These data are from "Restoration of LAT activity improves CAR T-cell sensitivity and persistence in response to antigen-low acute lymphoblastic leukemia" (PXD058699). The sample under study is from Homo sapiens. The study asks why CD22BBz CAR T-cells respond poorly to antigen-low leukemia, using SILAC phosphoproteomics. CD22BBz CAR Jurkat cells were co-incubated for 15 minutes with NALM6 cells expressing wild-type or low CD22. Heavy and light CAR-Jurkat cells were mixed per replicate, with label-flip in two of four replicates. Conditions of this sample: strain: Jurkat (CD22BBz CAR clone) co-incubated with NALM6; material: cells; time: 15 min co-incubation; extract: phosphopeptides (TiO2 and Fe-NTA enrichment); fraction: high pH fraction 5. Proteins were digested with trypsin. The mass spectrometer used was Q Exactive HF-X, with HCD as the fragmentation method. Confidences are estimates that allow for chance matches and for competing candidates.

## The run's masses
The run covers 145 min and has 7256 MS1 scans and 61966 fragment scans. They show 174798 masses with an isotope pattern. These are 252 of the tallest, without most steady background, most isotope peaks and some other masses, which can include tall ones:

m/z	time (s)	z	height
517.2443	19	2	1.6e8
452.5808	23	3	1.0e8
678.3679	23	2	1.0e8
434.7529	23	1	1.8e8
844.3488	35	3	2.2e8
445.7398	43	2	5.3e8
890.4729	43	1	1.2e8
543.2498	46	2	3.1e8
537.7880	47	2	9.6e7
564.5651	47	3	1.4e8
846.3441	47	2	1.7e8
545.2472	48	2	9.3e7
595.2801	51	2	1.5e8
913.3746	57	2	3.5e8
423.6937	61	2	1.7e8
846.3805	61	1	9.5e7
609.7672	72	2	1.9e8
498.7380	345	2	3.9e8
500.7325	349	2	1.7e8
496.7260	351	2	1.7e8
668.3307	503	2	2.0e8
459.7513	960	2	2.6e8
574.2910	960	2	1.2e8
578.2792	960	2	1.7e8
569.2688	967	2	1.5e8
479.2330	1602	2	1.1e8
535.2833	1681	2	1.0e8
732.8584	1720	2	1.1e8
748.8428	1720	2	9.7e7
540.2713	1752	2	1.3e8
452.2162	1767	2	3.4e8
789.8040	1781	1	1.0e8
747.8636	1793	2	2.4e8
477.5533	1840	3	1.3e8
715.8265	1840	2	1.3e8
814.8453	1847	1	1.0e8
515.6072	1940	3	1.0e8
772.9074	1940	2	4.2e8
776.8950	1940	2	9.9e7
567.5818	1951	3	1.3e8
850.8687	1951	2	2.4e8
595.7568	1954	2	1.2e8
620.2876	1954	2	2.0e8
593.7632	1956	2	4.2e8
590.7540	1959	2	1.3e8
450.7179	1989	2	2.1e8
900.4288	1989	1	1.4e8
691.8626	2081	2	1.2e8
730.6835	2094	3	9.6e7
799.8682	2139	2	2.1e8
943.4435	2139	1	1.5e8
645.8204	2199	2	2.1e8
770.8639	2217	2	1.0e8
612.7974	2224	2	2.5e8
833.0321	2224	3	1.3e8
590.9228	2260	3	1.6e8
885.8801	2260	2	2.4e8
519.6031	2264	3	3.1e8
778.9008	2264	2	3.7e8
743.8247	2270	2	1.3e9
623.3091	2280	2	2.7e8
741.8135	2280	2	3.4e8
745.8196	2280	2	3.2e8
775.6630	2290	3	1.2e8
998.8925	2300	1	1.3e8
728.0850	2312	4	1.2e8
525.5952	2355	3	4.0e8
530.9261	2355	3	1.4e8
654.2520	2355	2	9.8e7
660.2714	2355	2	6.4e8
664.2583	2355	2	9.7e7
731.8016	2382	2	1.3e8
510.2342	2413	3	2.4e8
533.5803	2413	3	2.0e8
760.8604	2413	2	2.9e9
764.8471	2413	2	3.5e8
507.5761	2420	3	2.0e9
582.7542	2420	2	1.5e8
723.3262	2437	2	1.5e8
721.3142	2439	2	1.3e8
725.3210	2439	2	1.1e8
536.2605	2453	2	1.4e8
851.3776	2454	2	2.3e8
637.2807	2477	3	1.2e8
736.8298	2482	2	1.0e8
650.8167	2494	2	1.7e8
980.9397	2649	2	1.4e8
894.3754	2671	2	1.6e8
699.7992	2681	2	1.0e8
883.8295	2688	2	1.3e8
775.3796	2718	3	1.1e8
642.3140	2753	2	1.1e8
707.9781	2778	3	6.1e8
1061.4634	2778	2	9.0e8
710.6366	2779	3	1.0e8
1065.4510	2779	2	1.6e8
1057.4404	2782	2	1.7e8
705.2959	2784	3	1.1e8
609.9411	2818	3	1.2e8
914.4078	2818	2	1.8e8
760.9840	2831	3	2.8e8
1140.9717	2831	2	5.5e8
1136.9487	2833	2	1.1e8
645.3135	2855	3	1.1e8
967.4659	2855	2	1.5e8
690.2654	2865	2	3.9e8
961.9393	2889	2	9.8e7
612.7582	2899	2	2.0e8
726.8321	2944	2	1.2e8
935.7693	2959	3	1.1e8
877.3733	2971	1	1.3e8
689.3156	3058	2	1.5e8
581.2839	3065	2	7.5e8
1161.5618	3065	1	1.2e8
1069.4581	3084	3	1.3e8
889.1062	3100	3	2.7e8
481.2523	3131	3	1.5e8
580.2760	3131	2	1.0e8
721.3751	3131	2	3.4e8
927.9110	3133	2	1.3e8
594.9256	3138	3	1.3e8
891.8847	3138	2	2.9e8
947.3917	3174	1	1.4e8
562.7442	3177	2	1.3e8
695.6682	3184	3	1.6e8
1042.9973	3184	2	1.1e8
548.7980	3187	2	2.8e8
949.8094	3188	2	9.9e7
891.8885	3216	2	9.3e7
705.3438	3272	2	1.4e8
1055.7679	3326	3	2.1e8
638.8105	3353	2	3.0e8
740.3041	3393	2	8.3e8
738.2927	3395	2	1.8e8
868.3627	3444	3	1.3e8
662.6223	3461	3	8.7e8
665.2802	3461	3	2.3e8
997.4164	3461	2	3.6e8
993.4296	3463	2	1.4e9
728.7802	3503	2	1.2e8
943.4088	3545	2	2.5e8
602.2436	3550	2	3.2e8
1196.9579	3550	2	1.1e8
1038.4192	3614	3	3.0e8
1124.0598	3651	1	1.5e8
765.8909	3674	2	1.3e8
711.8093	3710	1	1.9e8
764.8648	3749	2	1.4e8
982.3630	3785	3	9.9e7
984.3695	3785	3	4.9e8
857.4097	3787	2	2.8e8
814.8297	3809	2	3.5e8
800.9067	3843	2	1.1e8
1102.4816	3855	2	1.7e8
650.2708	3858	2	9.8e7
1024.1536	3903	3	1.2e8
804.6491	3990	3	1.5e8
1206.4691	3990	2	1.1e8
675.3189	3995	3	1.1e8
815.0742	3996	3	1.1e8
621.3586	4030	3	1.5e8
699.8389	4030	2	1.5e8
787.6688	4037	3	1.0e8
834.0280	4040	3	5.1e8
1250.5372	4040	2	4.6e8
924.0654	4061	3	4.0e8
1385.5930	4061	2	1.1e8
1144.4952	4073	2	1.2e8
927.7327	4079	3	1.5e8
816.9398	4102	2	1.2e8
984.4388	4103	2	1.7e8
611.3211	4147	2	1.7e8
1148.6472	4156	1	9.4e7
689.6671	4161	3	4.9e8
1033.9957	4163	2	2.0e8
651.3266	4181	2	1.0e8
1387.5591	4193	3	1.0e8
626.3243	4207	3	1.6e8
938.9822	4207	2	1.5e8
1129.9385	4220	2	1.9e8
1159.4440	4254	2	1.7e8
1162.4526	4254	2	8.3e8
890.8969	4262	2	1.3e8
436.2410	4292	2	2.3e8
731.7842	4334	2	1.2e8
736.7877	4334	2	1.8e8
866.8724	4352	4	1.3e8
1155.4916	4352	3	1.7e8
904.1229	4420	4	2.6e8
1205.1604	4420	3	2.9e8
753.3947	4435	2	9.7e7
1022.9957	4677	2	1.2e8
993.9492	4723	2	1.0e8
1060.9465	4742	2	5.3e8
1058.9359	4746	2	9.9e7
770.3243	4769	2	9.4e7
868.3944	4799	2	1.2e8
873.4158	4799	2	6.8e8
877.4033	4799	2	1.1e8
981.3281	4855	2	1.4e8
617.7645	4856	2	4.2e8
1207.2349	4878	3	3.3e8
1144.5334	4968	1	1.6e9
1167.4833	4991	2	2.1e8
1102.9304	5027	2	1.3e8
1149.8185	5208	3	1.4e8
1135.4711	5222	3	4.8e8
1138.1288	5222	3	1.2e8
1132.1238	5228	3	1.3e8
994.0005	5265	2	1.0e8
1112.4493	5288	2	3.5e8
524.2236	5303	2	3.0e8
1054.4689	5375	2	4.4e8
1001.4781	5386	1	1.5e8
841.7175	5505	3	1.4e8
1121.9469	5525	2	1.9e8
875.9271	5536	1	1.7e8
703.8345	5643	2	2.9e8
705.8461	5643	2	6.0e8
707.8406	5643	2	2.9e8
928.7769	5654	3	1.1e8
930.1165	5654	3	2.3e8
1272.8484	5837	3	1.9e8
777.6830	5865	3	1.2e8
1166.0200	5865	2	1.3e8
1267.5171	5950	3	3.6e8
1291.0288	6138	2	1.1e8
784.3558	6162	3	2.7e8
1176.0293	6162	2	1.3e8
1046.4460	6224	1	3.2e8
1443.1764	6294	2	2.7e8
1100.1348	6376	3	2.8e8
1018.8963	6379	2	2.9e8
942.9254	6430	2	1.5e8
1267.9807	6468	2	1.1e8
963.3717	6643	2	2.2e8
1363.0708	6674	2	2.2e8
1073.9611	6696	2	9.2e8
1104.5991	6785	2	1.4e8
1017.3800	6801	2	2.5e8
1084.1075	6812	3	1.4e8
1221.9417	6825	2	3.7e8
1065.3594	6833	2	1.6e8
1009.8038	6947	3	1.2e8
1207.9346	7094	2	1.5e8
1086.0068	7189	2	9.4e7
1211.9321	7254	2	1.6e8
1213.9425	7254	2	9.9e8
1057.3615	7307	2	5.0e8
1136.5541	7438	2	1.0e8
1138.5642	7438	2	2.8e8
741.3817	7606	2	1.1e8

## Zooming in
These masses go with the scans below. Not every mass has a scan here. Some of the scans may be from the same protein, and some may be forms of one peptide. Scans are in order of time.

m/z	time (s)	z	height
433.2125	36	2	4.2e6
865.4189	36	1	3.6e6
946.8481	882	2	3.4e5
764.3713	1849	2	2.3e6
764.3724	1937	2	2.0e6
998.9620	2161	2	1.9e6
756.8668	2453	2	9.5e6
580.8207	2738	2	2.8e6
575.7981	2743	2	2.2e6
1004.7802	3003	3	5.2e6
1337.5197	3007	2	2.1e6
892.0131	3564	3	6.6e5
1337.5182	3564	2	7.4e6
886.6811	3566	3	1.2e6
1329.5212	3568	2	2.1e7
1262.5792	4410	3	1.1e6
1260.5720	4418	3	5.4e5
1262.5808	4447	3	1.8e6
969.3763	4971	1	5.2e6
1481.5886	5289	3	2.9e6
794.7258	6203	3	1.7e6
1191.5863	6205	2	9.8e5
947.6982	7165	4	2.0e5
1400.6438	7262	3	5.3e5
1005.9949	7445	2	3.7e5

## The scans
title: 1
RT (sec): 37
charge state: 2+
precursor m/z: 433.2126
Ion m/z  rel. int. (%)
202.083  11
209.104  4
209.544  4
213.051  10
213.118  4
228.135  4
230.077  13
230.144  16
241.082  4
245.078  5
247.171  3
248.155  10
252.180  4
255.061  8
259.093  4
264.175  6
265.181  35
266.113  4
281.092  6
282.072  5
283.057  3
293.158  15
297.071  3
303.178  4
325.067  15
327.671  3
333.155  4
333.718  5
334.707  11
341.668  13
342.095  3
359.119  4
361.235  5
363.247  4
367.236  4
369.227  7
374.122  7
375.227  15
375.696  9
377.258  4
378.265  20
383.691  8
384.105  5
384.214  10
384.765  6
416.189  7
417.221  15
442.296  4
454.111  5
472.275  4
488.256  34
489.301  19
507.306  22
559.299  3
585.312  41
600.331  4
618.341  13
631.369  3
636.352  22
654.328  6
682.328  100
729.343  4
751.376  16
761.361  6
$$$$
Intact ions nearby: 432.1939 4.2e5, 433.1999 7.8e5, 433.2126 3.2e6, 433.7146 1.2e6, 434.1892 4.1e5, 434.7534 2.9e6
ID: NDEELNK(+4) [99%]
Source protein: Histone H2A type 1-A (H2AC1, Q96QV6) (or a close relative)
Marked peaks: 265.181 y2, 636.352 y5, 507.306 y4, 378.265 y3, 489.301 y4-H2O, 751.376 y6, 230.077 b2, 618.341 y5-H2O, 202.083 a2, 213.051 b2-NH3, 248.155 y2-NH3, 374.122 int. DEE, 361.235 y3-NH3, 359.119 b3, 247.171 y2-H2O, 342.095 b3-NH3

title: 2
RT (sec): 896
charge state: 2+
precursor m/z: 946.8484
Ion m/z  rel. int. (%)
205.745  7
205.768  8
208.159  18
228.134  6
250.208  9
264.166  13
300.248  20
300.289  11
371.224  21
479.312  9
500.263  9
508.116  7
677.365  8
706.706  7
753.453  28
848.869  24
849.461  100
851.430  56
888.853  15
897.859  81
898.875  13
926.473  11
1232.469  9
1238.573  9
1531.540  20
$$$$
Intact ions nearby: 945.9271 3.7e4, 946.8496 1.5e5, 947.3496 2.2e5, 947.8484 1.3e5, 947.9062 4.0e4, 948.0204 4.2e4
ID: K(+4)MS(ph)DDEDDDEEEYGK(+4) [90%]
Source protein: Transcription elongation factor SPT6 (SUPT6H, Q7KZ85)
Marked peaks: 897.859 parent-H3PO4²⁺, 371.224 y3, 1531.540 y13-H3PO4, 208.159 y2, 264.166 b2, 1232.469 y10, 500.263 y4

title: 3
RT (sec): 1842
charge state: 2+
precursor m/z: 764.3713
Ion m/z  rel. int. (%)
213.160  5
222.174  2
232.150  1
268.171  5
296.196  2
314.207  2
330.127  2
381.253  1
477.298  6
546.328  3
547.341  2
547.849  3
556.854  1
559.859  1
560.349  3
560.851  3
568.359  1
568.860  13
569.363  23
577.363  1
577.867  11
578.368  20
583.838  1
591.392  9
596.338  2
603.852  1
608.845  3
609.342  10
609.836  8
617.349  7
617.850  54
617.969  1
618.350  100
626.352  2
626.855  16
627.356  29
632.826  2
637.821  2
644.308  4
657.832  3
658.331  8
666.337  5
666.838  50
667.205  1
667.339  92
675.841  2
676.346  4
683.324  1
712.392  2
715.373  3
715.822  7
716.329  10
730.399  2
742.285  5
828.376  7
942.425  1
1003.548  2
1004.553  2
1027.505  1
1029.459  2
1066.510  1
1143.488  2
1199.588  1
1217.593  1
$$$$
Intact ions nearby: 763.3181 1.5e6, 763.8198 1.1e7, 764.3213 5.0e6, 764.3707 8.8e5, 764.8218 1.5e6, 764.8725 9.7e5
ID: VLTANSNPSS(ph)PSAAK(+4) [75%] or VLTANSNPS(ph)SPSAAK(+4) [15%]
Too few site-determining ions to place the modification firmly.
Source protein: MRG/MORF4L-binding protein (MRGBP, Q9NV56)
Marked peaks (top candidate): 828.376 y8, 477.298 y5, 213.160 b2, 644.308 y6, 715.373 parent-H3PO4²⁺, 546.328 y6-H3PO4, 730.399 y8-H3PO4, 314.207 b3, 1143.488 y11, 1029.459 y10, 222.174 y2, 296.196 b3-H2O, 683.324 b7-NH3, 942.425 y9, 1217.593 y13-H3PO4

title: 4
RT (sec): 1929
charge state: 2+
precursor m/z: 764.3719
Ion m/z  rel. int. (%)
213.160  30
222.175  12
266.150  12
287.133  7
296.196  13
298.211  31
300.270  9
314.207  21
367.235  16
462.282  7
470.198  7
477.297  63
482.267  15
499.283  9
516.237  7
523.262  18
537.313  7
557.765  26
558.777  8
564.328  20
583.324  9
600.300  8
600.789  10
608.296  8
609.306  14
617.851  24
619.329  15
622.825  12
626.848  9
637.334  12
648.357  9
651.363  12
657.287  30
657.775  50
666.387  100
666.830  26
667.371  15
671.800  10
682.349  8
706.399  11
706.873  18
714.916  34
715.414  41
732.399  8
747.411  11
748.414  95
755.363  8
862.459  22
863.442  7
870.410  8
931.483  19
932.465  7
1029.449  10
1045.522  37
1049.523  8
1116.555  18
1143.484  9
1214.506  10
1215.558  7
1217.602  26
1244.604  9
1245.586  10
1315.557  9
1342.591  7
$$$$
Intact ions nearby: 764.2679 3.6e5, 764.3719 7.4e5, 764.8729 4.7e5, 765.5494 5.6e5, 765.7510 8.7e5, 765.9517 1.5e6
ID: VLTANS(ph)NPSSPSAAK(+4) [99%]
Source protein: MRG/MORF4L-binding protein (MRGBP, Q9NV56)
Marked peaks: 748.414 y8, 477.297 y5, 1045.522 y11-H3PO4, 213.160 b2, 1217.602 y13-H3PO4, 862.459 y9, 314.207 b3, 564.328 y6, 931.483 y10-H3PO4, 523.262 y11-H3PO4²⁺, 1116.555 y12-H3PO4, 367.235 b4-H2O, 482.267 b5-NH3, 609.306 y13-H3PO4²⁺, 296.196 b3-H2O, 651.363 y7, 222.175 y2, 1029.449 y10, 1143.484 y11, 499.283 b5, 682.349 b7-H3PO4, 755.363 parent-H2O²⁺, 558.777 y12-H3PO4²⁺, 287.133 int. TAN

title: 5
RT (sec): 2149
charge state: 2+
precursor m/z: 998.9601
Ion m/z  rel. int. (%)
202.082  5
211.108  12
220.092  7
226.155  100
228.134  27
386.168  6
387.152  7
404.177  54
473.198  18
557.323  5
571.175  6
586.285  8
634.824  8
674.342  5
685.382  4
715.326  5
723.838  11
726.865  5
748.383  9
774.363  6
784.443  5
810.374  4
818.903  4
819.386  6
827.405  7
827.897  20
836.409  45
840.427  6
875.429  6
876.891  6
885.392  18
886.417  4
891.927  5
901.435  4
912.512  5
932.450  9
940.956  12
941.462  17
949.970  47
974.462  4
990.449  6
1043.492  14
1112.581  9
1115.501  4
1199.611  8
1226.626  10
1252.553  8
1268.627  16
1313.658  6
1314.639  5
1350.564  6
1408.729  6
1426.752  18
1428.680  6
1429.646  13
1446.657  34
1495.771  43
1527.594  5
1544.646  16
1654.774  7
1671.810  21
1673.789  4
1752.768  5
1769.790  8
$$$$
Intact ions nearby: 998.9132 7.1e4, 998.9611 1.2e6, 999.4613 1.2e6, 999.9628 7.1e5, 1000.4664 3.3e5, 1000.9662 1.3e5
ID: VQPKPPHGAAENSLS(ph)PSSN [99%]
Source protein: T-cell surface antigen CD2 (CD2, P06729)
Marked peaks: 226.155 int. PK, 404.177 y4, 949.970 parent-H3PO4²⁺, 836.409 y17-H3PO4²⁺, 1495.771 b15-H3PO4, 1446.657 y15-H3PO4, 228.134 b2, 1671.810 y17-H3PO4, 885.392 y17²⁺, 1426.752 b14, 473.198 y5-H3PO4, 1544.646 y15, 211.108 b2-NH3, 723.838 y15-H3PO4²⁺, 1226.626 b12, 1112.581 b11, 748.383 b15-H3PO4²⁺, 1252.553 y13-H3PO4, 1769.790 y17, 586.285 y6-H3PO4, 220.092 y2, 387.152 y4-NH3, 1408.729 b14-H2O, 1313.658 b13, 386.168 y4-H2O, 876.891 y17-NH3²⁺, 840.427 b17-H3PO4²⁺, 990.449 parent-NH3²⁺, 571.175 y5, 202.082 y2-H2O, 784.443 b7, 1752.768 y17-NH3, 912.512 b9, 1527.594 y15-NH3, 1673.789 b16-NH3, 1115.501 y12-H3PO4

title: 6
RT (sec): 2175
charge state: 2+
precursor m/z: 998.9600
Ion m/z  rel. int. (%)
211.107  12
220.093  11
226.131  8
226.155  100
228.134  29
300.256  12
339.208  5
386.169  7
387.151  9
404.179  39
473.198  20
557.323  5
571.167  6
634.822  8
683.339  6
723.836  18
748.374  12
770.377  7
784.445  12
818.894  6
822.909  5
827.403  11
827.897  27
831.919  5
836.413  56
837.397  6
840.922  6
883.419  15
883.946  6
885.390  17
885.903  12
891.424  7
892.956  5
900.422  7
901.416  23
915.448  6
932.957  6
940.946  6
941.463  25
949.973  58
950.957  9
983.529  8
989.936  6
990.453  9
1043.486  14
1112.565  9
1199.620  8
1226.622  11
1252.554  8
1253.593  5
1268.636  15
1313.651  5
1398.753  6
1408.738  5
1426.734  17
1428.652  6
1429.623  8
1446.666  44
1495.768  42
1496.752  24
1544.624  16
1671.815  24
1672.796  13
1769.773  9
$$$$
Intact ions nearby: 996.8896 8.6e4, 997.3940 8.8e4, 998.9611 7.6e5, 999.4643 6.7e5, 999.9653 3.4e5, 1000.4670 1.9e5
Same precursor as scan 5 and at about the same time. Shared peaks include scan 5's b13, b14, y2, y4, y5, y15, y17 and y17²⁺.
ID: VQPKPPHGAAENSLS(ph)PSSN [99%]
Source protein: T-cell surface antigen CD2 (CD2, P06729)
Marked peaks: 226.155 int. PK, 949.973 parent-H3PO4²⁺, 836.413 y17-H3PO4²⁺, 1446.666 y15-H3PO4, 1495.768 b15-H3PO4, 404.179 y4, 228.134 b2, 1671.815 y17-H3PO4, 473.198 y5-H3PO4, 723.836 y15-H3PO4²⁺, 885.390 y17²⁺, 1426.734 b14, 1544.624 y15, 1672.796 b16-H2O, 784.445 b7, 211.107 b2-NH3, 748.374 b15-H3PO4²⁺, 1226.622 b12, 220.093 y2, 387.151 y4-NH3, 990.453 parent-NH3²⁺, 1112.565 b11, 1769.773 y17, 1252.554 y13-H3PO4, 983.529 b10, 386.169 y4-H2O, 900.422 y18-H3PO4²⁺, 837.397 b16-NH3²⁺, 883.946 b18-H3PO4²⁺, 989.936 parent-H2O²⁺, 571.167 y5, 1313.651 b13, 1408.738 b14-H2O

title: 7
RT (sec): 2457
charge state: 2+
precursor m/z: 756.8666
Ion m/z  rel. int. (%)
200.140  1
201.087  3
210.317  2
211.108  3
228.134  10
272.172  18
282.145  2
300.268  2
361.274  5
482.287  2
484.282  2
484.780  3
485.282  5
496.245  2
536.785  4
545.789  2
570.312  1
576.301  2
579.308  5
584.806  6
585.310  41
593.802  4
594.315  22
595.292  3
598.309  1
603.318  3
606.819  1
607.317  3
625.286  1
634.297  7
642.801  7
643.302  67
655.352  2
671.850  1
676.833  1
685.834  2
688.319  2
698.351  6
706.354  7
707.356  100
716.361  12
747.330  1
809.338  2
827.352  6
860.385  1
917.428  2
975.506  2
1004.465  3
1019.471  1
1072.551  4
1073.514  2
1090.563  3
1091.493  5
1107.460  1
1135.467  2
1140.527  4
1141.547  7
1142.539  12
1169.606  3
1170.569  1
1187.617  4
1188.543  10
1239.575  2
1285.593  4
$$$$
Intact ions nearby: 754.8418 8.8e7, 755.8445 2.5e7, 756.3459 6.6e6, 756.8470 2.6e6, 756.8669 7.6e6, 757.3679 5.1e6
ID: INPPSSGGTSSS(ph)PIK(+4) [55%] or INPPSSGGTSS(ph)SPIK(+4) [15%] or INPPSSGGTS(ph)SSPIK(+4) [15%] or INPPSSGGT(ph)SSSPIK(+4) [5%]
Too few site-determining ions to place the modification firmly.
Source protein: POU domain, class 2, transcription factor 1 (POU2F1, P14859)
Marked peaks (top candidate): 643.302 y13²⁺, 594.315 y13-H3PO4²⁺, 1188.543 y12, 228.134 b2, 634.297 y13-H2O²⁺, 1091.493 y11, 361.274 y3, 1285.593 y13, 1187.617 y13-H3PO4, 1090.563 y12-H3PO4, 1004.465 y10, 211.108 b2-NH3, 917.428 y9, 282.145 int. PPS, 545.789 y12-H3PO4²⁺, 200.140 a2

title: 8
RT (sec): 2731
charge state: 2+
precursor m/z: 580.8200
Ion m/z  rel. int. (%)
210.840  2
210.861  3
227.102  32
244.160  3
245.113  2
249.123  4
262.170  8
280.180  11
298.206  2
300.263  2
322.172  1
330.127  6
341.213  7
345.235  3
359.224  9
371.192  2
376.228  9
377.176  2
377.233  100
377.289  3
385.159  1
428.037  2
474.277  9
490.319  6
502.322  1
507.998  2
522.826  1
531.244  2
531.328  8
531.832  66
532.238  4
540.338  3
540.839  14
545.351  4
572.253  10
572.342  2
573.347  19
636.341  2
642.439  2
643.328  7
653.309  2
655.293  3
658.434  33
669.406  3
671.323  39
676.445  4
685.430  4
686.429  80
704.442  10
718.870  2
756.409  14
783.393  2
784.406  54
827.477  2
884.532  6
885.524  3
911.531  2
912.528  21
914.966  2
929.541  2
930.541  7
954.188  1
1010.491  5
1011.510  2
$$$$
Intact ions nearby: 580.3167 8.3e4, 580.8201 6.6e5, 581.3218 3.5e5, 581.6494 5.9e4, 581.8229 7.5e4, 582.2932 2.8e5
ID: R(+6)S(ph)LEVIPEK(+4) [99%]
Source protein: Inactive phospholipase C-like protein 2 (PLCL2, Q9UPR0)
Marked peaks: 377.233 y3, 686.429 b6-H3PO4, 531.832 parent-H3PO4²⁺, 784.406 b6, 671.323 b5, 227.102 int. PE, 912.528 b8-H3PO4, 573.347 b5-H3PO4, 756.409 a6, 280.180 y2, 572.253 b4, 474.277 b4-H3PO4, 359.224 y3-H2O, 262.170 y2-H2O, 643.328 a5, 330.127 b2, 490.319 y4, 345.235 b3-H3PO4, 653.309 b5-H2O

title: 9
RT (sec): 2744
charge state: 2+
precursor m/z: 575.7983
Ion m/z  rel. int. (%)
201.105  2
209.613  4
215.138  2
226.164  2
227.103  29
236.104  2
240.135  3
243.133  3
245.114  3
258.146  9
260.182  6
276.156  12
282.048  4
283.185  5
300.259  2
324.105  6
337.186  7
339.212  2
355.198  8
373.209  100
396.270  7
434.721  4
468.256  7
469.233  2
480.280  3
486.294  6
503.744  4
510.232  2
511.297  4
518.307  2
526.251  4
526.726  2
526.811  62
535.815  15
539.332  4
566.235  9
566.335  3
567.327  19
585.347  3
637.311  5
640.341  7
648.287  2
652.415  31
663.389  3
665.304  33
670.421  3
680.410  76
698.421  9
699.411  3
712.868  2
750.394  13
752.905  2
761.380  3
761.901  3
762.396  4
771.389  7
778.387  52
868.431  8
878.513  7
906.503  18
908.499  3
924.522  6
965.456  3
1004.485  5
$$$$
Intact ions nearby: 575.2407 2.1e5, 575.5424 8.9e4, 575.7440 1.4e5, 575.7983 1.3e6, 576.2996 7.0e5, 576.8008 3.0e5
ID: RS(ph)LEVIPEK [98%]
Source protein: Inactive phospholipase C-like protein 2 (PLCL2, Q9UPR0)
Marked peaks: 373.209 y3, 680.410 b6-H3PO4, 526.811 parent-H3PO4²⁺, 778.387 b6, 665.304 b5, 227.103 int. PE, 567.327 b5-H3PO4, 906.503 b8-H3PO4, 750.394 a6, 276.156 y2, 258.146 y2-H2O, 566.235 b4, 355.198 y3-H2O, 468.256 b4-H3PO4, 486.294 y4, 324.105 b2, 637.311 a5, 1004.485 b8, 243.133 int. LE, 215.138 int. LE-CO, 339.212 b3-H3PO4

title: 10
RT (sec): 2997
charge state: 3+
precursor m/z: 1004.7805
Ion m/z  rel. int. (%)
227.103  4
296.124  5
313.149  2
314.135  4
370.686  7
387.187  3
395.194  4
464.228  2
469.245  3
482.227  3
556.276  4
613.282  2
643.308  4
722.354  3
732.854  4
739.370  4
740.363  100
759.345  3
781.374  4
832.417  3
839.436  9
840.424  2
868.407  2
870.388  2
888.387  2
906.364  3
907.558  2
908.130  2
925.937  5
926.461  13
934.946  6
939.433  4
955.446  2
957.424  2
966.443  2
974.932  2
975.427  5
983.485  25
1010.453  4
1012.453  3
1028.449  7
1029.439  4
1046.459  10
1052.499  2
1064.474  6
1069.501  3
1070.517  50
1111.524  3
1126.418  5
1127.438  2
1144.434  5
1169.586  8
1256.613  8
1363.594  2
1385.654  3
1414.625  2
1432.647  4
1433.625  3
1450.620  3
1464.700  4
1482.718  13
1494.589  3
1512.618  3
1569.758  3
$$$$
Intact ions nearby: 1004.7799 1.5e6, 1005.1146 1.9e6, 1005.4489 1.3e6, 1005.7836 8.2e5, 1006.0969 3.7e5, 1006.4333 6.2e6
ID: EDK(+4)SPSEESAPTTS(ph)PESVSGSVPSSGSSGR(+6) [45%] or EDK(+4)SPSEES(ph)APTTSPESVSGSVPSSGSSGR(+6) [15%] or EDK(+4)SPS(ph)EESAPTTSPESVSGSVPSSGSSGR(+6) [15%] or EDK(+4)SPSEESAPT(ph)TSPESVSGSVPSSGSSGR(+6) [10%]
Too few site-determining ions to place the modification firmly.
Source protein: UV excision repair protein RAD23 homolog A (RAD23A, P54725)
Marked peaks (top candidate): 740.363 y8, 1070.517 y12, 983.485 y11, 1482.718 y16, 926.461 y10, 1046.459 b10-H2O, 839.436 y9, 1256.613 y14, 1169.586 y13, 370.686 y8²⁺, 1064.474 b10, 296.124 int. PSE-H2O, 975.427 b9-H2O, 925.937 y20-H3PO4²⁺, 314.135 int. PSE, 1432.647 b14-H3PO4, 643.308 y7, 1464.700 y16-H2O, 227.103 int. PE, 395.194 y4-NH3, 732.854 y16-H2O²⁺, 1010.453 y21²⁺, 556.276 y6, 1512.618 b14-H2O, 1385.654 y15, 1069.501 y23-H3PO4²⁺, 469.245 y5, 759.345 b7-H2O, 1433.625 y29-NH3²⁺, 722.354 y8-H2O, 888.387 b8-H2O, 1052.499 y12-H2O, 974.932 y20²⁺, 464.228 b4, 313.149 y7-H2O²⁺

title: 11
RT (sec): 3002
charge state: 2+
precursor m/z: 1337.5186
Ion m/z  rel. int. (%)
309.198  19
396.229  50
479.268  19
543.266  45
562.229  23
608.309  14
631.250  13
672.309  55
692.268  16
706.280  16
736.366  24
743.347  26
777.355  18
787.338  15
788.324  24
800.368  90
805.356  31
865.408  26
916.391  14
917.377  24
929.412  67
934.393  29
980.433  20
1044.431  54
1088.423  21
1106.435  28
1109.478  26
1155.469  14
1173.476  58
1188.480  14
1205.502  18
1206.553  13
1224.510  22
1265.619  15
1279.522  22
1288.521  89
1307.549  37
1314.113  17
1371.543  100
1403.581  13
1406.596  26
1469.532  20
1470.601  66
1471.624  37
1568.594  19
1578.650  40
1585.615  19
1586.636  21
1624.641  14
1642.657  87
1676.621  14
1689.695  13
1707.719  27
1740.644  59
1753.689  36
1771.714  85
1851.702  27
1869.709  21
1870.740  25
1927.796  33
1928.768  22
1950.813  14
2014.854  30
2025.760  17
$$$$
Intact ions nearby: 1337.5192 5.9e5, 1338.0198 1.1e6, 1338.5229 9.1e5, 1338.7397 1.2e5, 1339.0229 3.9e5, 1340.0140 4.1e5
ID: LSSNC(cam)SGVEGDVT(ph)DEDEGAEM(ox)SQR(+6) [99%]
Source protein: Inactive phospholipase C-like protein 2 (PLCL2, Q9UPR0)
Marked peaks: 1371.543 y12-H3PO4, 800.368 y7, 1288.521 y11, 1642.657 y15-H3PO4, 1771.714 y16-H3PO4, 929.412 y8, 1470.601 y13-H3PO4, 1740.644 y15, 1173.476 y10, 672.309 y5, 1044.431 y9, 396.229 y3, 543.266 y4, 1927.796 y18-H3PO4, 805.356 b8, 2014.854 y19-H3PO4, 934.393 b9, 1106.435 b11, 1851.702 y16-H2O, 743.347 y6, 1109.478 y10-CH4SO, 865.408 y8-CH4SO, 1870.740 y17-H3PO4, 917.377 b9-NH3, 736.366 y7-CH4SO, 788.324 b8-NH3, 562.229 b5, 1224.510 y11-CH4SO, 1869.709 y16, 1088.423 b11-H2O, 1469.532 y12, 980.433 y9-CH4SO, 1568.594 y13, 1585.615 y14-H3PO4, 479.268 y4-CH4SO, 309.198 y2, 1205.502 b12, 777.355 a8, 2025.760 y18, 706.280 b7, 787.338 b8-H2O, 1188.480 b12-NH3, 608.309 y5-CH4SO, 1155.469 y10-H2O, 916.391 b9-H2O, 1403.581 b14-H3PO4, 631.250 b6-H2O

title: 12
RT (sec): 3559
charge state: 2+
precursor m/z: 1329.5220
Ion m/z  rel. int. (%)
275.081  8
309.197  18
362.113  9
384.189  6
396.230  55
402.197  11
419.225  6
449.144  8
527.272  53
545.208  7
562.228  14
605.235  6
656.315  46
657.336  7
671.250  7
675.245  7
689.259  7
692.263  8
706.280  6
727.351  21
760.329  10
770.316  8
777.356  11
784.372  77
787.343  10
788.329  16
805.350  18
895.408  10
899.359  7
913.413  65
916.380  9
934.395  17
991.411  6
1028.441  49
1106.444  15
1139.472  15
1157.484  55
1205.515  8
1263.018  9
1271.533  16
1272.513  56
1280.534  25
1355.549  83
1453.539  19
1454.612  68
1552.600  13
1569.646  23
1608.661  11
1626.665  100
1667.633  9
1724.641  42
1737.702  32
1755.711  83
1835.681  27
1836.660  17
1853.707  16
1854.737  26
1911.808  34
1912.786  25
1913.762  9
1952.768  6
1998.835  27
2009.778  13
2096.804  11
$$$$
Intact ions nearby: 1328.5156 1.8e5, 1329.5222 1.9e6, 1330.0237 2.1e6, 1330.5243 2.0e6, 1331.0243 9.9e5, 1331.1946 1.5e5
Compared with scan 11, this peptide measures about 15.99 Da lighter. Recurring here: that scan's b5, b7, b8, b9, b11, b12, y2 and y3. Moved by the same mass: scan 11's y4 to 527.272, y5 to 656.315, y6 to 727.351, y7 to 784.372, y8 to 913.413.
ID: LSSNC(cam)SGVEGDVT(ph)DEDEGAEMSQR(+6) [99%]
Source protein: Inactive phospholipase C-like protein 2 (PLCL2, Q9UPR0)
Marked peaks: 1626.665 y15-H3PO4, 1755.711 y16-H3PO4, 1355.549 y12-H3PO4, 784.372 y7, 1454.612 y13-H3PO4, 913.413 y8, 1272.513 y11, 396.230 y3, 1157.484 y10, 527.272 y4, 1028.441 y9, 656.315 y5, 1724.641 y15, 1911.808 y18-H3PO4, 1998.835 y19-H3PO4, 1835.681 y16-H2O, 1280.534 parent-H3PO4²⁺, 1569.646 y14-H3PO4, 727.351 y6, 1453.539 y12, 309.197 y2, 805.350 b8, 934.395 b9, 1836.660 y16-NH3, 788.329 b8-NH3, 1853.707 y16, 1106.444 b11, 1139.472 y10-H2O, 562.228 b5, 2009.778 y18, 1552.600 y13, 2096.804 y19, 402.197 b4, 777.356 a8, 787.343 b8-H2O, 895.408 y8-H2O, 362.113 int. SNC(cam), 1667.633 y14, 916.380 b9-H2O, 449.144 int. SSNC(cam), 1205.515 b12, 275.081 int. NC(cam), 545.208 b5-NH3, 689.259 b7-NH3, 1952.768 y17, 706.280 b7, 384.189 b4-H2O, 991.411 b10

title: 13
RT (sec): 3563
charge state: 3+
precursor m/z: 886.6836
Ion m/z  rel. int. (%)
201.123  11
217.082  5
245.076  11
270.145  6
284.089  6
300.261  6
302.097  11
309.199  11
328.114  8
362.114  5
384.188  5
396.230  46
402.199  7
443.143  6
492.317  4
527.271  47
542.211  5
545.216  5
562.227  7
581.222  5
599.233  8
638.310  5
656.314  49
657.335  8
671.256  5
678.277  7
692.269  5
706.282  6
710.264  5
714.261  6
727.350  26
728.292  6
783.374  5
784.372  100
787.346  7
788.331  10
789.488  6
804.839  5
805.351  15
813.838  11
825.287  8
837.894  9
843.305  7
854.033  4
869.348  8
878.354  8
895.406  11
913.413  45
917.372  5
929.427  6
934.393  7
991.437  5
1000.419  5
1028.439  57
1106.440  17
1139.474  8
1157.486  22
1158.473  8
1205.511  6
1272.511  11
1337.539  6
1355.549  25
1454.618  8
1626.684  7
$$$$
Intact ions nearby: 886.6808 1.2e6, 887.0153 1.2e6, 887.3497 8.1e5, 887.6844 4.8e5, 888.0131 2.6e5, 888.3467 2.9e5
Same neutral mass as scan 12, in a different charge state and at about the same time. Shared peaks include scan 12's y4, y5, y6, y7, y8, y9, y10 and y11.
ID: LSSNC(cam)SGVEGDVT(ph)DEDEGAEMSQR(+6) [99%]
Source protein: Inactive phospholipase C-like protein 2 (PLCL2, Q9UPR0)
Marked peaks: 784.372 y7, 1028.439 y9, 656.314 y5, 527.271 y4, 396.230 y3, 913.413 y8, 727.350 y6, 1355.549 y12-H3PO4, 1157.486 y10, 1106.440 b11, 805.351 b8, 201.123 b2, 245.076 int. DE, 813.838 y15-H3PO4²⁺, 1272.511 y11, 302.097 int. EGD, 309.199 y2, 895.406 y8-H2O, 788.331 b8-NH3, 1139.474 y10-H2O, 1454.618 y13-H3PO4, 878.354 y16-H3PO4²⁺, 678.277 y12-H3PO4²⁺, 934.393 b9, 562.227 b5, 402.199 b4, 787.346 b8-H2O, 284.089 int. EGD-H2O, 1205.511 b12, 270.145 b3-H2O, 706.282 b7, 362.114 int. SNC(cam), 917.372 b9-NH3, 217.082 int. DE-CO, 384.188 b4-H2O

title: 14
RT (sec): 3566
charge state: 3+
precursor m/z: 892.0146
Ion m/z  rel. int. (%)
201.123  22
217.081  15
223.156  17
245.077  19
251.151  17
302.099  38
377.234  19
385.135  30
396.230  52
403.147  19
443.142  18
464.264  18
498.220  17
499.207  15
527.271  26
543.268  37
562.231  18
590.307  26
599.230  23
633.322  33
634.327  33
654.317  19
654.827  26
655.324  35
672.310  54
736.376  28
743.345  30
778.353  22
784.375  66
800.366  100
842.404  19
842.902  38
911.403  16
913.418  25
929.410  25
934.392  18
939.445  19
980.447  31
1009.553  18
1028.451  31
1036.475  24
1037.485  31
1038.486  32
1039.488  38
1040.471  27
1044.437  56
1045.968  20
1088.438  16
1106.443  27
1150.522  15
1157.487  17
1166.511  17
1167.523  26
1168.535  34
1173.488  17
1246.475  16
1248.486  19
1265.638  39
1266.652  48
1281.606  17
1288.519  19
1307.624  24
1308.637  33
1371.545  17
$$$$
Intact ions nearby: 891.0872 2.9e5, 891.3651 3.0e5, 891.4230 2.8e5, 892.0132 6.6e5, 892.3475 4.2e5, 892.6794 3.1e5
Same neutral mass as scan 11, at another charge, but 9 min later. Shared peaks include that scan's y4, y5, y6, y7, y8, y9, y10 and y11.
ID: LSSNC(cam)SGVEGDVT(ph)DEDEGAEM(ox)SQR(+6) [98%]
Source protein: Inactive phospholipase C-like protein 2 (PLCL2, Q9UPR0)
Marked peaks: 800.366 y7, 1044.437 y9, 672.310 y5, 396.230 y3, 302.099 int. EGD, 543.268 y4, 743.345 y6, 1106.443 b11, 929.410 y8, 201.123 b2, 1288.519 y11, 562.231 b5, 934.392 b9, 1371.545 y12-H3PO4, 1173.488 y10, 911.403 y8-H2O, 1088.438 b11-H2O

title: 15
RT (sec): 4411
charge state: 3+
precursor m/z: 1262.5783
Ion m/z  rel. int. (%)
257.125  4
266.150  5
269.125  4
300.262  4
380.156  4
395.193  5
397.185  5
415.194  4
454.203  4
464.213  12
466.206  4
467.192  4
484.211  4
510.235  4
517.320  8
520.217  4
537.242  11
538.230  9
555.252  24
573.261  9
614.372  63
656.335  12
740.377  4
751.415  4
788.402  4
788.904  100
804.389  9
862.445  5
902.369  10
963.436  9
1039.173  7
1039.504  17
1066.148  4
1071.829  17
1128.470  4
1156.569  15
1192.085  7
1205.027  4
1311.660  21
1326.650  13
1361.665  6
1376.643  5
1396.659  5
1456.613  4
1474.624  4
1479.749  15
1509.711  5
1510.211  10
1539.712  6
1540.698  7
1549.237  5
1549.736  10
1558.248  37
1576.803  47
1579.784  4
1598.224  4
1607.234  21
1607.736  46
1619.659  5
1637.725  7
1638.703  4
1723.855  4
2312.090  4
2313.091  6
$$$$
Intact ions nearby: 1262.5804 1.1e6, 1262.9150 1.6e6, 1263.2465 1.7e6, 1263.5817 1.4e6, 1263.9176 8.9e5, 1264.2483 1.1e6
ID: AGQGTSAPPEAS(ph)PTAAPESSTSFPPAPTSGMSHPPPAAR(+6) [90%]
Source protein: UV excision repair protein RAD23 homolog A (RAD23A, P54725)
Marked peaks: 788.904 y16²⁺, 614.372 y6, 1576.803 y16, 1607.736 y32²⁺+i, 1558.248 y32-H3PO4²⁺, 555.252 b7-H2O, 1607.234 y32²⁺, 1311.660 y13, 1479.749 y15, 1156.569 y23²⁺, 1326.650 y27²⁺, 656.335 y13²⁺, 1510.211 y31-H3PO4²⁺+i, 573.261 b7, 517.320 y5, 1192.085 y24²⁺, 2313.091 y23+i, 862.445 y17²⁺, 266.150 int. APP, 1396.659 y29-H3PO4²⁺, 395.193 int. APPE, 397.185 b5-H2O, 1509.711 y31-H3PO4²⁺, 1376.643 b16-H3PO4, 1598.224 y32-H2O²⁺, 257.125 b3, 1456.613 b16-H2O, 740.377 y15²⁺, 2312.090 y23, 1723.855 y17, 415.194 b5, 1474.624 b16, 484.211 b6-H2O

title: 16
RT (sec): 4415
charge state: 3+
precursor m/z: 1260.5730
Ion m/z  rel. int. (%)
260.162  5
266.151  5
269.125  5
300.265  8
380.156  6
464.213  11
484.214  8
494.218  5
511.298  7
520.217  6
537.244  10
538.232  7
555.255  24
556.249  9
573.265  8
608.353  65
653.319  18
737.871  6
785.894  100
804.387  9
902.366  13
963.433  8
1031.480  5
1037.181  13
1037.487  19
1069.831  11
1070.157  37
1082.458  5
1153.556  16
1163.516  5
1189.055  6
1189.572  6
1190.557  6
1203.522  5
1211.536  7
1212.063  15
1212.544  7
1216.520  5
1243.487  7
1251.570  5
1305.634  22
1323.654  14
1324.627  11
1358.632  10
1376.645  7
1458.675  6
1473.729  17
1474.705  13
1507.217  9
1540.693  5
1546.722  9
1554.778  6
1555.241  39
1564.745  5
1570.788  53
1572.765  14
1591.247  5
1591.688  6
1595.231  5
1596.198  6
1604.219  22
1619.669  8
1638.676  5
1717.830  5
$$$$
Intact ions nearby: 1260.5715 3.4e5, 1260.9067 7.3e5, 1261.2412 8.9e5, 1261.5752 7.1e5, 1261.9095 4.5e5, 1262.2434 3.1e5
Relative to scan 15, this peptide measures about 6.02 Da lighter. The peaks in common include that scan's b7. Moved by the same mass, divided by the ion's charge: scan 15's y5 to 511.298, y6 to 608.353, y13 to 1305.634, y13²⁺ to 653.319, y15 to 1473.729.
ID: AGQGTSAPPEAS(ph)PTAAPESSTSFPPAPTSGMSHPPPAAR [85%]
Source protein: UV excision repair protein RAD23 homolog A (RAD23A, P54725)
Marked peaks: 785.894 y16²⁺, 608.353 y6, 1570.788 y16, 1555.241 y32-H3PO4²⁺, 555.255 b7-H2O, 1604.219 y32²⁺, 1305.634 y13, 653.319 y13²⁺, 1473.729 y15, 1153.556 y23²⁺, 1323.654 y27²⁺, 1546.722 y31-H2O²⁺, 573.265 b7, 484.214 b6-H2O, 511.298 y5, 1376.645 b16-H3PO4, 1189.055 y24²⁺, 1190.557 y12-H2O, 1717.830 y17, 1595.231 y32-H2O²⁺, 266.151 int. APP, 1031.480 y21-H2O²⁺

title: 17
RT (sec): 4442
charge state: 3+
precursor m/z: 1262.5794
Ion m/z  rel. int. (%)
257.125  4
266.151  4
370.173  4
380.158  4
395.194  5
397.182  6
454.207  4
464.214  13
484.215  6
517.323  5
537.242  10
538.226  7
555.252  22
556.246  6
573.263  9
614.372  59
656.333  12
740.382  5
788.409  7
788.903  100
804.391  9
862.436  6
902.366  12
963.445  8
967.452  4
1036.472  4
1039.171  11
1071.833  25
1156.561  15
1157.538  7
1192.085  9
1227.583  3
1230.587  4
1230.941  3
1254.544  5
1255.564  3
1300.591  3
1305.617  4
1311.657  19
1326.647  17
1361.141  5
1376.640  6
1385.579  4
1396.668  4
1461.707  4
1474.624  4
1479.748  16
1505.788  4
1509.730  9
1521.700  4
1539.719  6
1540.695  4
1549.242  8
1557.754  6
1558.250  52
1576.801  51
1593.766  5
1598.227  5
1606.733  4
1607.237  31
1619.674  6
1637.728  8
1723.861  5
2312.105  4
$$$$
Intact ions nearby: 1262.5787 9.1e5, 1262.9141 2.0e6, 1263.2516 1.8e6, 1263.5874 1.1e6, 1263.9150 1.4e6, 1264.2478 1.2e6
Same precursor as scan 15. The peaks in common include that scan's y16²⁺, y17, y17²⁺, y23, y23²⁺, y24²⁺, y27²⁺ and y32²⁺.
ID: AGQGTSAPPEAS(ph)PTAAPESSTSFPPAPTSGMSHPPPAAR(+6) [90%]
Source protein: UV excision repair protein RAD23 homolog A (RAD23A, P54725)
Marked peaks: 788.903 y16²⁺, 614.372 y6, 1558.250 y32-H3PO4²⁺, 1576.801 y16, 1607.237 y32²⁺, 555.252 b7-H2O, 1311.657 y13, 1326.647 y27²⁺, 1479.748 y15, 1156.561 y23²⁺, 656.333 y13²⁺, 1509.730 y31-H3PO4²⁺, 1192.085 y24²⁺, 573.263 b7, 862.436 y17²⁺, 1376.640 b16-H3PO4, 397.182 b5-H2O, 484.215 b6-H2O, 1598.227 y32-H2O²⁺, 1361.141 y28-H3PO4²⁺, 1593.766 y33-H3PO4²⁺, 740.382 y15²⁺, 395.194 int. APPE, 1723.861 y17, 517.323 y5, 2312.105 y23, 1396.668 y29-H3PO4²⁺, 1036.472 b12-H3PO4, 257.125 b3, 1385.579 b15-H2O, 266.151 int. APP, 967.452 b11, 1305.617 b15-H3PO4, 1474.624 b16, 1227.583 y25²⁺

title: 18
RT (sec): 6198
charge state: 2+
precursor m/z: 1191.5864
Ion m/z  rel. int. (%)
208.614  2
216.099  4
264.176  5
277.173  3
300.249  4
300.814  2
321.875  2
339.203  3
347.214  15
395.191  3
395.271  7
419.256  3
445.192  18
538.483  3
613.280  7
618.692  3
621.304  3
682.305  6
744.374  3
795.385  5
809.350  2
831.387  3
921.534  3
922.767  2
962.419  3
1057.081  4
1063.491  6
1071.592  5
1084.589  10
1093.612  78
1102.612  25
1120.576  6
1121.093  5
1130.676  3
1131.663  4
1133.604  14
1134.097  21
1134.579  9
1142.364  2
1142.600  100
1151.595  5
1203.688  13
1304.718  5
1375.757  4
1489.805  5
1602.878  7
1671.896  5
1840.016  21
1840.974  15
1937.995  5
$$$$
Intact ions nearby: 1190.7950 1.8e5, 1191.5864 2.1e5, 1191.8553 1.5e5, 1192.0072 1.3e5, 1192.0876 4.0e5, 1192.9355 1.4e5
ID: TR(+6)T(ph)PAS(ph)INATPANINLADLTR(+6) [95%]
Source protein: Transcription elongation factor SPT6 (SUPT6H, Q7KZ85)
Marked peaks: 1142.600 parent-H3PO4²⁺, 1840.016 y18-H3PO4, 445.192 b3, 347.214 b3-H3PO4, 1203.688 y11, 395.271 y3, 1602.878 y15, 613.280 b5, 682.305 b6-H3PO4, 264.176 b2, 1489.805 y14, 795.385 b7-H3PO4, 1671.896 y16-H3PO4, 1304.718 y12, 1937.995 y18, 1375.757 y13, 921.534 y8

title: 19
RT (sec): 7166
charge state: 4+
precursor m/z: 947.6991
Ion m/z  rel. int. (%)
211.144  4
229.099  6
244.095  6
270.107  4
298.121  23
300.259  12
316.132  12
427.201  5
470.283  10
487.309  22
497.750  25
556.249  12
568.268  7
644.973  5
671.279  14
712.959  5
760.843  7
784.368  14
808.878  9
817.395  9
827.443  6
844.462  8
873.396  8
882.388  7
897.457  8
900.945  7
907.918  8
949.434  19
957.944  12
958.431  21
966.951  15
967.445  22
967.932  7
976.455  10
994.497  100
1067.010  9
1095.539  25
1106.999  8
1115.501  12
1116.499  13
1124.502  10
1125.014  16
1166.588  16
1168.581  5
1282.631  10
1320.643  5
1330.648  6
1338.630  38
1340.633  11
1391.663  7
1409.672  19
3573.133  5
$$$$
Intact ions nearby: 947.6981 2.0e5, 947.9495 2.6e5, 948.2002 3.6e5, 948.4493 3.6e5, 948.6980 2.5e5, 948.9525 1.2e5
ID: QR(+6)LT(ph)PR(+6)PS(ph)PSPMIESTPMSIAGDATPLLDEMDR(+6) [65%] or QR(+6)LT(ph)PR(+6)PSPS(ph)PMIESTPMSIAGDATPLLDEMDR(+6) [20%]
Too few site-determining ions to place the modification firmly.
Source protein: Transcription elongation factor SPT6 (SUPT6H, Q7KZ85)
Marked peaks (top candidate): 994.497 y8, 1338.630 y12, 1095.539 y9, 497.750 y8²⁺, 298.121 int. SPM-H2O, 487.309 b4-H3PO4, 967.445 b16-NH3²⁺, 1409.672 y13, 1125.014 b19-NH3²⁺, 1166.588 y10, 966.951 b16-H2O²⁺, 671.279 y5, 784.368 y6, 556.249 y4, 316.132 int. SPM, 1340.633 y25²⁺, 1124.502 b19-H2O²⁺, 808.878 b13-NH3²⁺, 817.395 b13²⁺, 873.396 b14-NH3²⁺, 897.457 y7, 844.462 b6, 568.268 b4-NH3, 1391.663 y13-H2O, 760.843 b12²⁺, 244.095 int. AGD, 229.099 int. PM, 827.443 b6-NH3, 1320.643 y12-H2O, 427.201 y3, 211.144 int. PL

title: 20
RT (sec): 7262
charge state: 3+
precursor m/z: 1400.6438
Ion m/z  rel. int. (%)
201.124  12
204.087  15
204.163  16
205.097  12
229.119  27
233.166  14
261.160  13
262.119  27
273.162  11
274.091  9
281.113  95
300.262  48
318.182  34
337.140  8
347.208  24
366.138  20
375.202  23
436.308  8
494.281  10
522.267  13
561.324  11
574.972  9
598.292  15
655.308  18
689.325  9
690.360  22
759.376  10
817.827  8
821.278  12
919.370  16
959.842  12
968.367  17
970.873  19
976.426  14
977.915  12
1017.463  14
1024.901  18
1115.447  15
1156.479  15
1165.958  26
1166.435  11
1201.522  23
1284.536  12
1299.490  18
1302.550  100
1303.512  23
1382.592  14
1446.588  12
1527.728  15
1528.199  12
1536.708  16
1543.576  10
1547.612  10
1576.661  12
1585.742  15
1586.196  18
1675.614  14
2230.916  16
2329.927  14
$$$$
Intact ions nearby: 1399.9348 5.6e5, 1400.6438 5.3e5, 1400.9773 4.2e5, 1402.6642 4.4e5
ID: unassigned

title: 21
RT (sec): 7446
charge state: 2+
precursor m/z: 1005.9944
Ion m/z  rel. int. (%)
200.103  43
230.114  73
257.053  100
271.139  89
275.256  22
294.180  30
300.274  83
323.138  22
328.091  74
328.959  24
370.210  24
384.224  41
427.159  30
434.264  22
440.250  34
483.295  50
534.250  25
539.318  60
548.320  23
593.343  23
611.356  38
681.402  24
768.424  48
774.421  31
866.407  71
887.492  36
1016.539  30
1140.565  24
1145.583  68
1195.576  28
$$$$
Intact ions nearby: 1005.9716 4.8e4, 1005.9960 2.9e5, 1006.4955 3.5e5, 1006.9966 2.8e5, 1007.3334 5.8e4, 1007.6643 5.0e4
ID: AQALVQYLEEPLTQVAAS(ph) [99%]
Source protein: Ragulator complex protein LAMTOR2 (LAMTOR2, Q9Y2Q5)
Marked peaks: 257.053 y2, 271.139 b3, 328.091 y3, 230.114 y3-H3PO4, 866.407 y8, 1145.583 b10, 539.318 int. PLTQV, 483.295 b5, 768.424 y8-H3PO4, 200.103 b2, 384.224 b4, 611.356 b6, 887.492 b8, 440.250 int. PLTQ, 774.421 b7, 1016.539 b9, 427.159 y4, 370.210 int. QVAA, 593.343 b6-H2O

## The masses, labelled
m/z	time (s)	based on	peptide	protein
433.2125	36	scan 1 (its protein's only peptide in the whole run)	NDEELNK(+4)	H2AC1 (or a close relative) (rests on one peptide)
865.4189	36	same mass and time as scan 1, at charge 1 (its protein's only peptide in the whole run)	NDEELNK(+4)	H2AC1 (or a close relative) (rests on one peptide)
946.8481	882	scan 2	K(+4)MS(ph)DDEDDDEEEYGK(+4)	SUPT6H
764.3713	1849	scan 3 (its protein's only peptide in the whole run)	VLTANSNPSS(ph)PSAAK(+4) (site uncertain)	MRGBP (rests on one peptide)
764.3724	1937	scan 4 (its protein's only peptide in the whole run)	VLTANS(ph)NPSSPSAAK(+4)	MRGBP (rests on one peptide)
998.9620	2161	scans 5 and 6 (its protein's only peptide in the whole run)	VQPKPPHGAAENSLS(ph)PSSN	CD2 (rests on one peptide)
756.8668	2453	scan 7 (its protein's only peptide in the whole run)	INPPSSGGTSSS(ph)PIK(+4) (site uncertain)	POU2F1 (rests on one peptide)
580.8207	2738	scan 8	R(+6)S(ph)LEVIPEK(+4)	PLCL2
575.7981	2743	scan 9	RS(ph)LEVIPEK	PLCL2
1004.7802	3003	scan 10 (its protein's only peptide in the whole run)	EDK(+4)SPSEESAPTTS(ph)PESVSGSVPSSGSSGR(+6) (site uncertain)	RAD23A (rests on one peptide)
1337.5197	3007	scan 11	LSSNC(cam)SGVEGDVT(ph)DEDEGAEM(ox)SQR(+6)	PLCL2
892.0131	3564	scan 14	LSSNC(cam)SGVEGDVT(ph)DEDEGAEM(ox)SQR(+6)	PLCL2
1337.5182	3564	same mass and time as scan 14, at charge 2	LSSNC(cam)SGVEGDVT(ph)DEDEGAEM(ox)SQR(+6)	PLCL2
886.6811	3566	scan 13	LSSNC(cam)SGVEGDVT(ph)DEDEGAEMSQR(+6)	PLCL2
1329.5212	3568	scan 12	LSSNC(cam)SGVEGDVT(ph)DEDEGAEMSQR(+6)	PLCL2
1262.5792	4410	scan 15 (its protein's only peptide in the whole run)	AGQGTSAPPEAS(ph)PTAAPESSTSFPPAPTSGMSHPPPAAR(+6)	RAD23A (rests on one peptide)
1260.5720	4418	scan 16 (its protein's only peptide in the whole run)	AGQGTSAPPEAS(ph)PTAAPESSTSFPPAPTSGMSHPPPAAR	RAD23A (rests on one peptide)
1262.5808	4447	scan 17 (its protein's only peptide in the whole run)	AGQGTSAPPEAS(ph)PTAAPESSTSFPPAPTSGMSHPPPAAR(+6)	RAD23A (rests on one peptide)
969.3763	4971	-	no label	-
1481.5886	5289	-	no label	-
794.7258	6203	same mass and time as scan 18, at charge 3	TR(+6)T(ph)PAS(ph)INATPANINLADLTR(+6)	SUPT6H
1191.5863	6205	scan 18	TR(+6)T(ph)PAS(ph)INATPANINLADLTR(+6)	SUPT6H
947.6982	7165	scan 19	QR(+6)LT(ph)PR(+6)PS(ph)PSPMIESTPMSIAGDATPLLDEMDR(+6) (site uncertain)	SUPT6H
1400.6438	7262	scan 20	no label	-
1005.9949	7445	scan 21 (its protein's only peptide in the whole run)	AQALVQYLEEPLTQVAAS(ph)	LAMTOR2 (rests on one peptide)

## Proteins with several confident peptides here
- Scans 2, 18 and 19: 3 peptides of Transcription elongation factor SPT6 (SUPT6H, Q7KZ85). These scans cover residues 123-137, 1530-1550 and 1694-1726 of its 1726 residues.
- Scans 8, 9, 11, 12, 13 and 14: 2 peptides of Inactive phospholipase C-like protein 2 (PLCL2, Q9UPR0). These scans cover residues 572-595 and 1112-1120 of its 1127 residues.
- Scans 10, 15, 16 and 17: 2 peptides of UV excision repair protein RAD23 homolog A (RAD23A, P54725). These scans cover residues 81-149 of its 363 residues.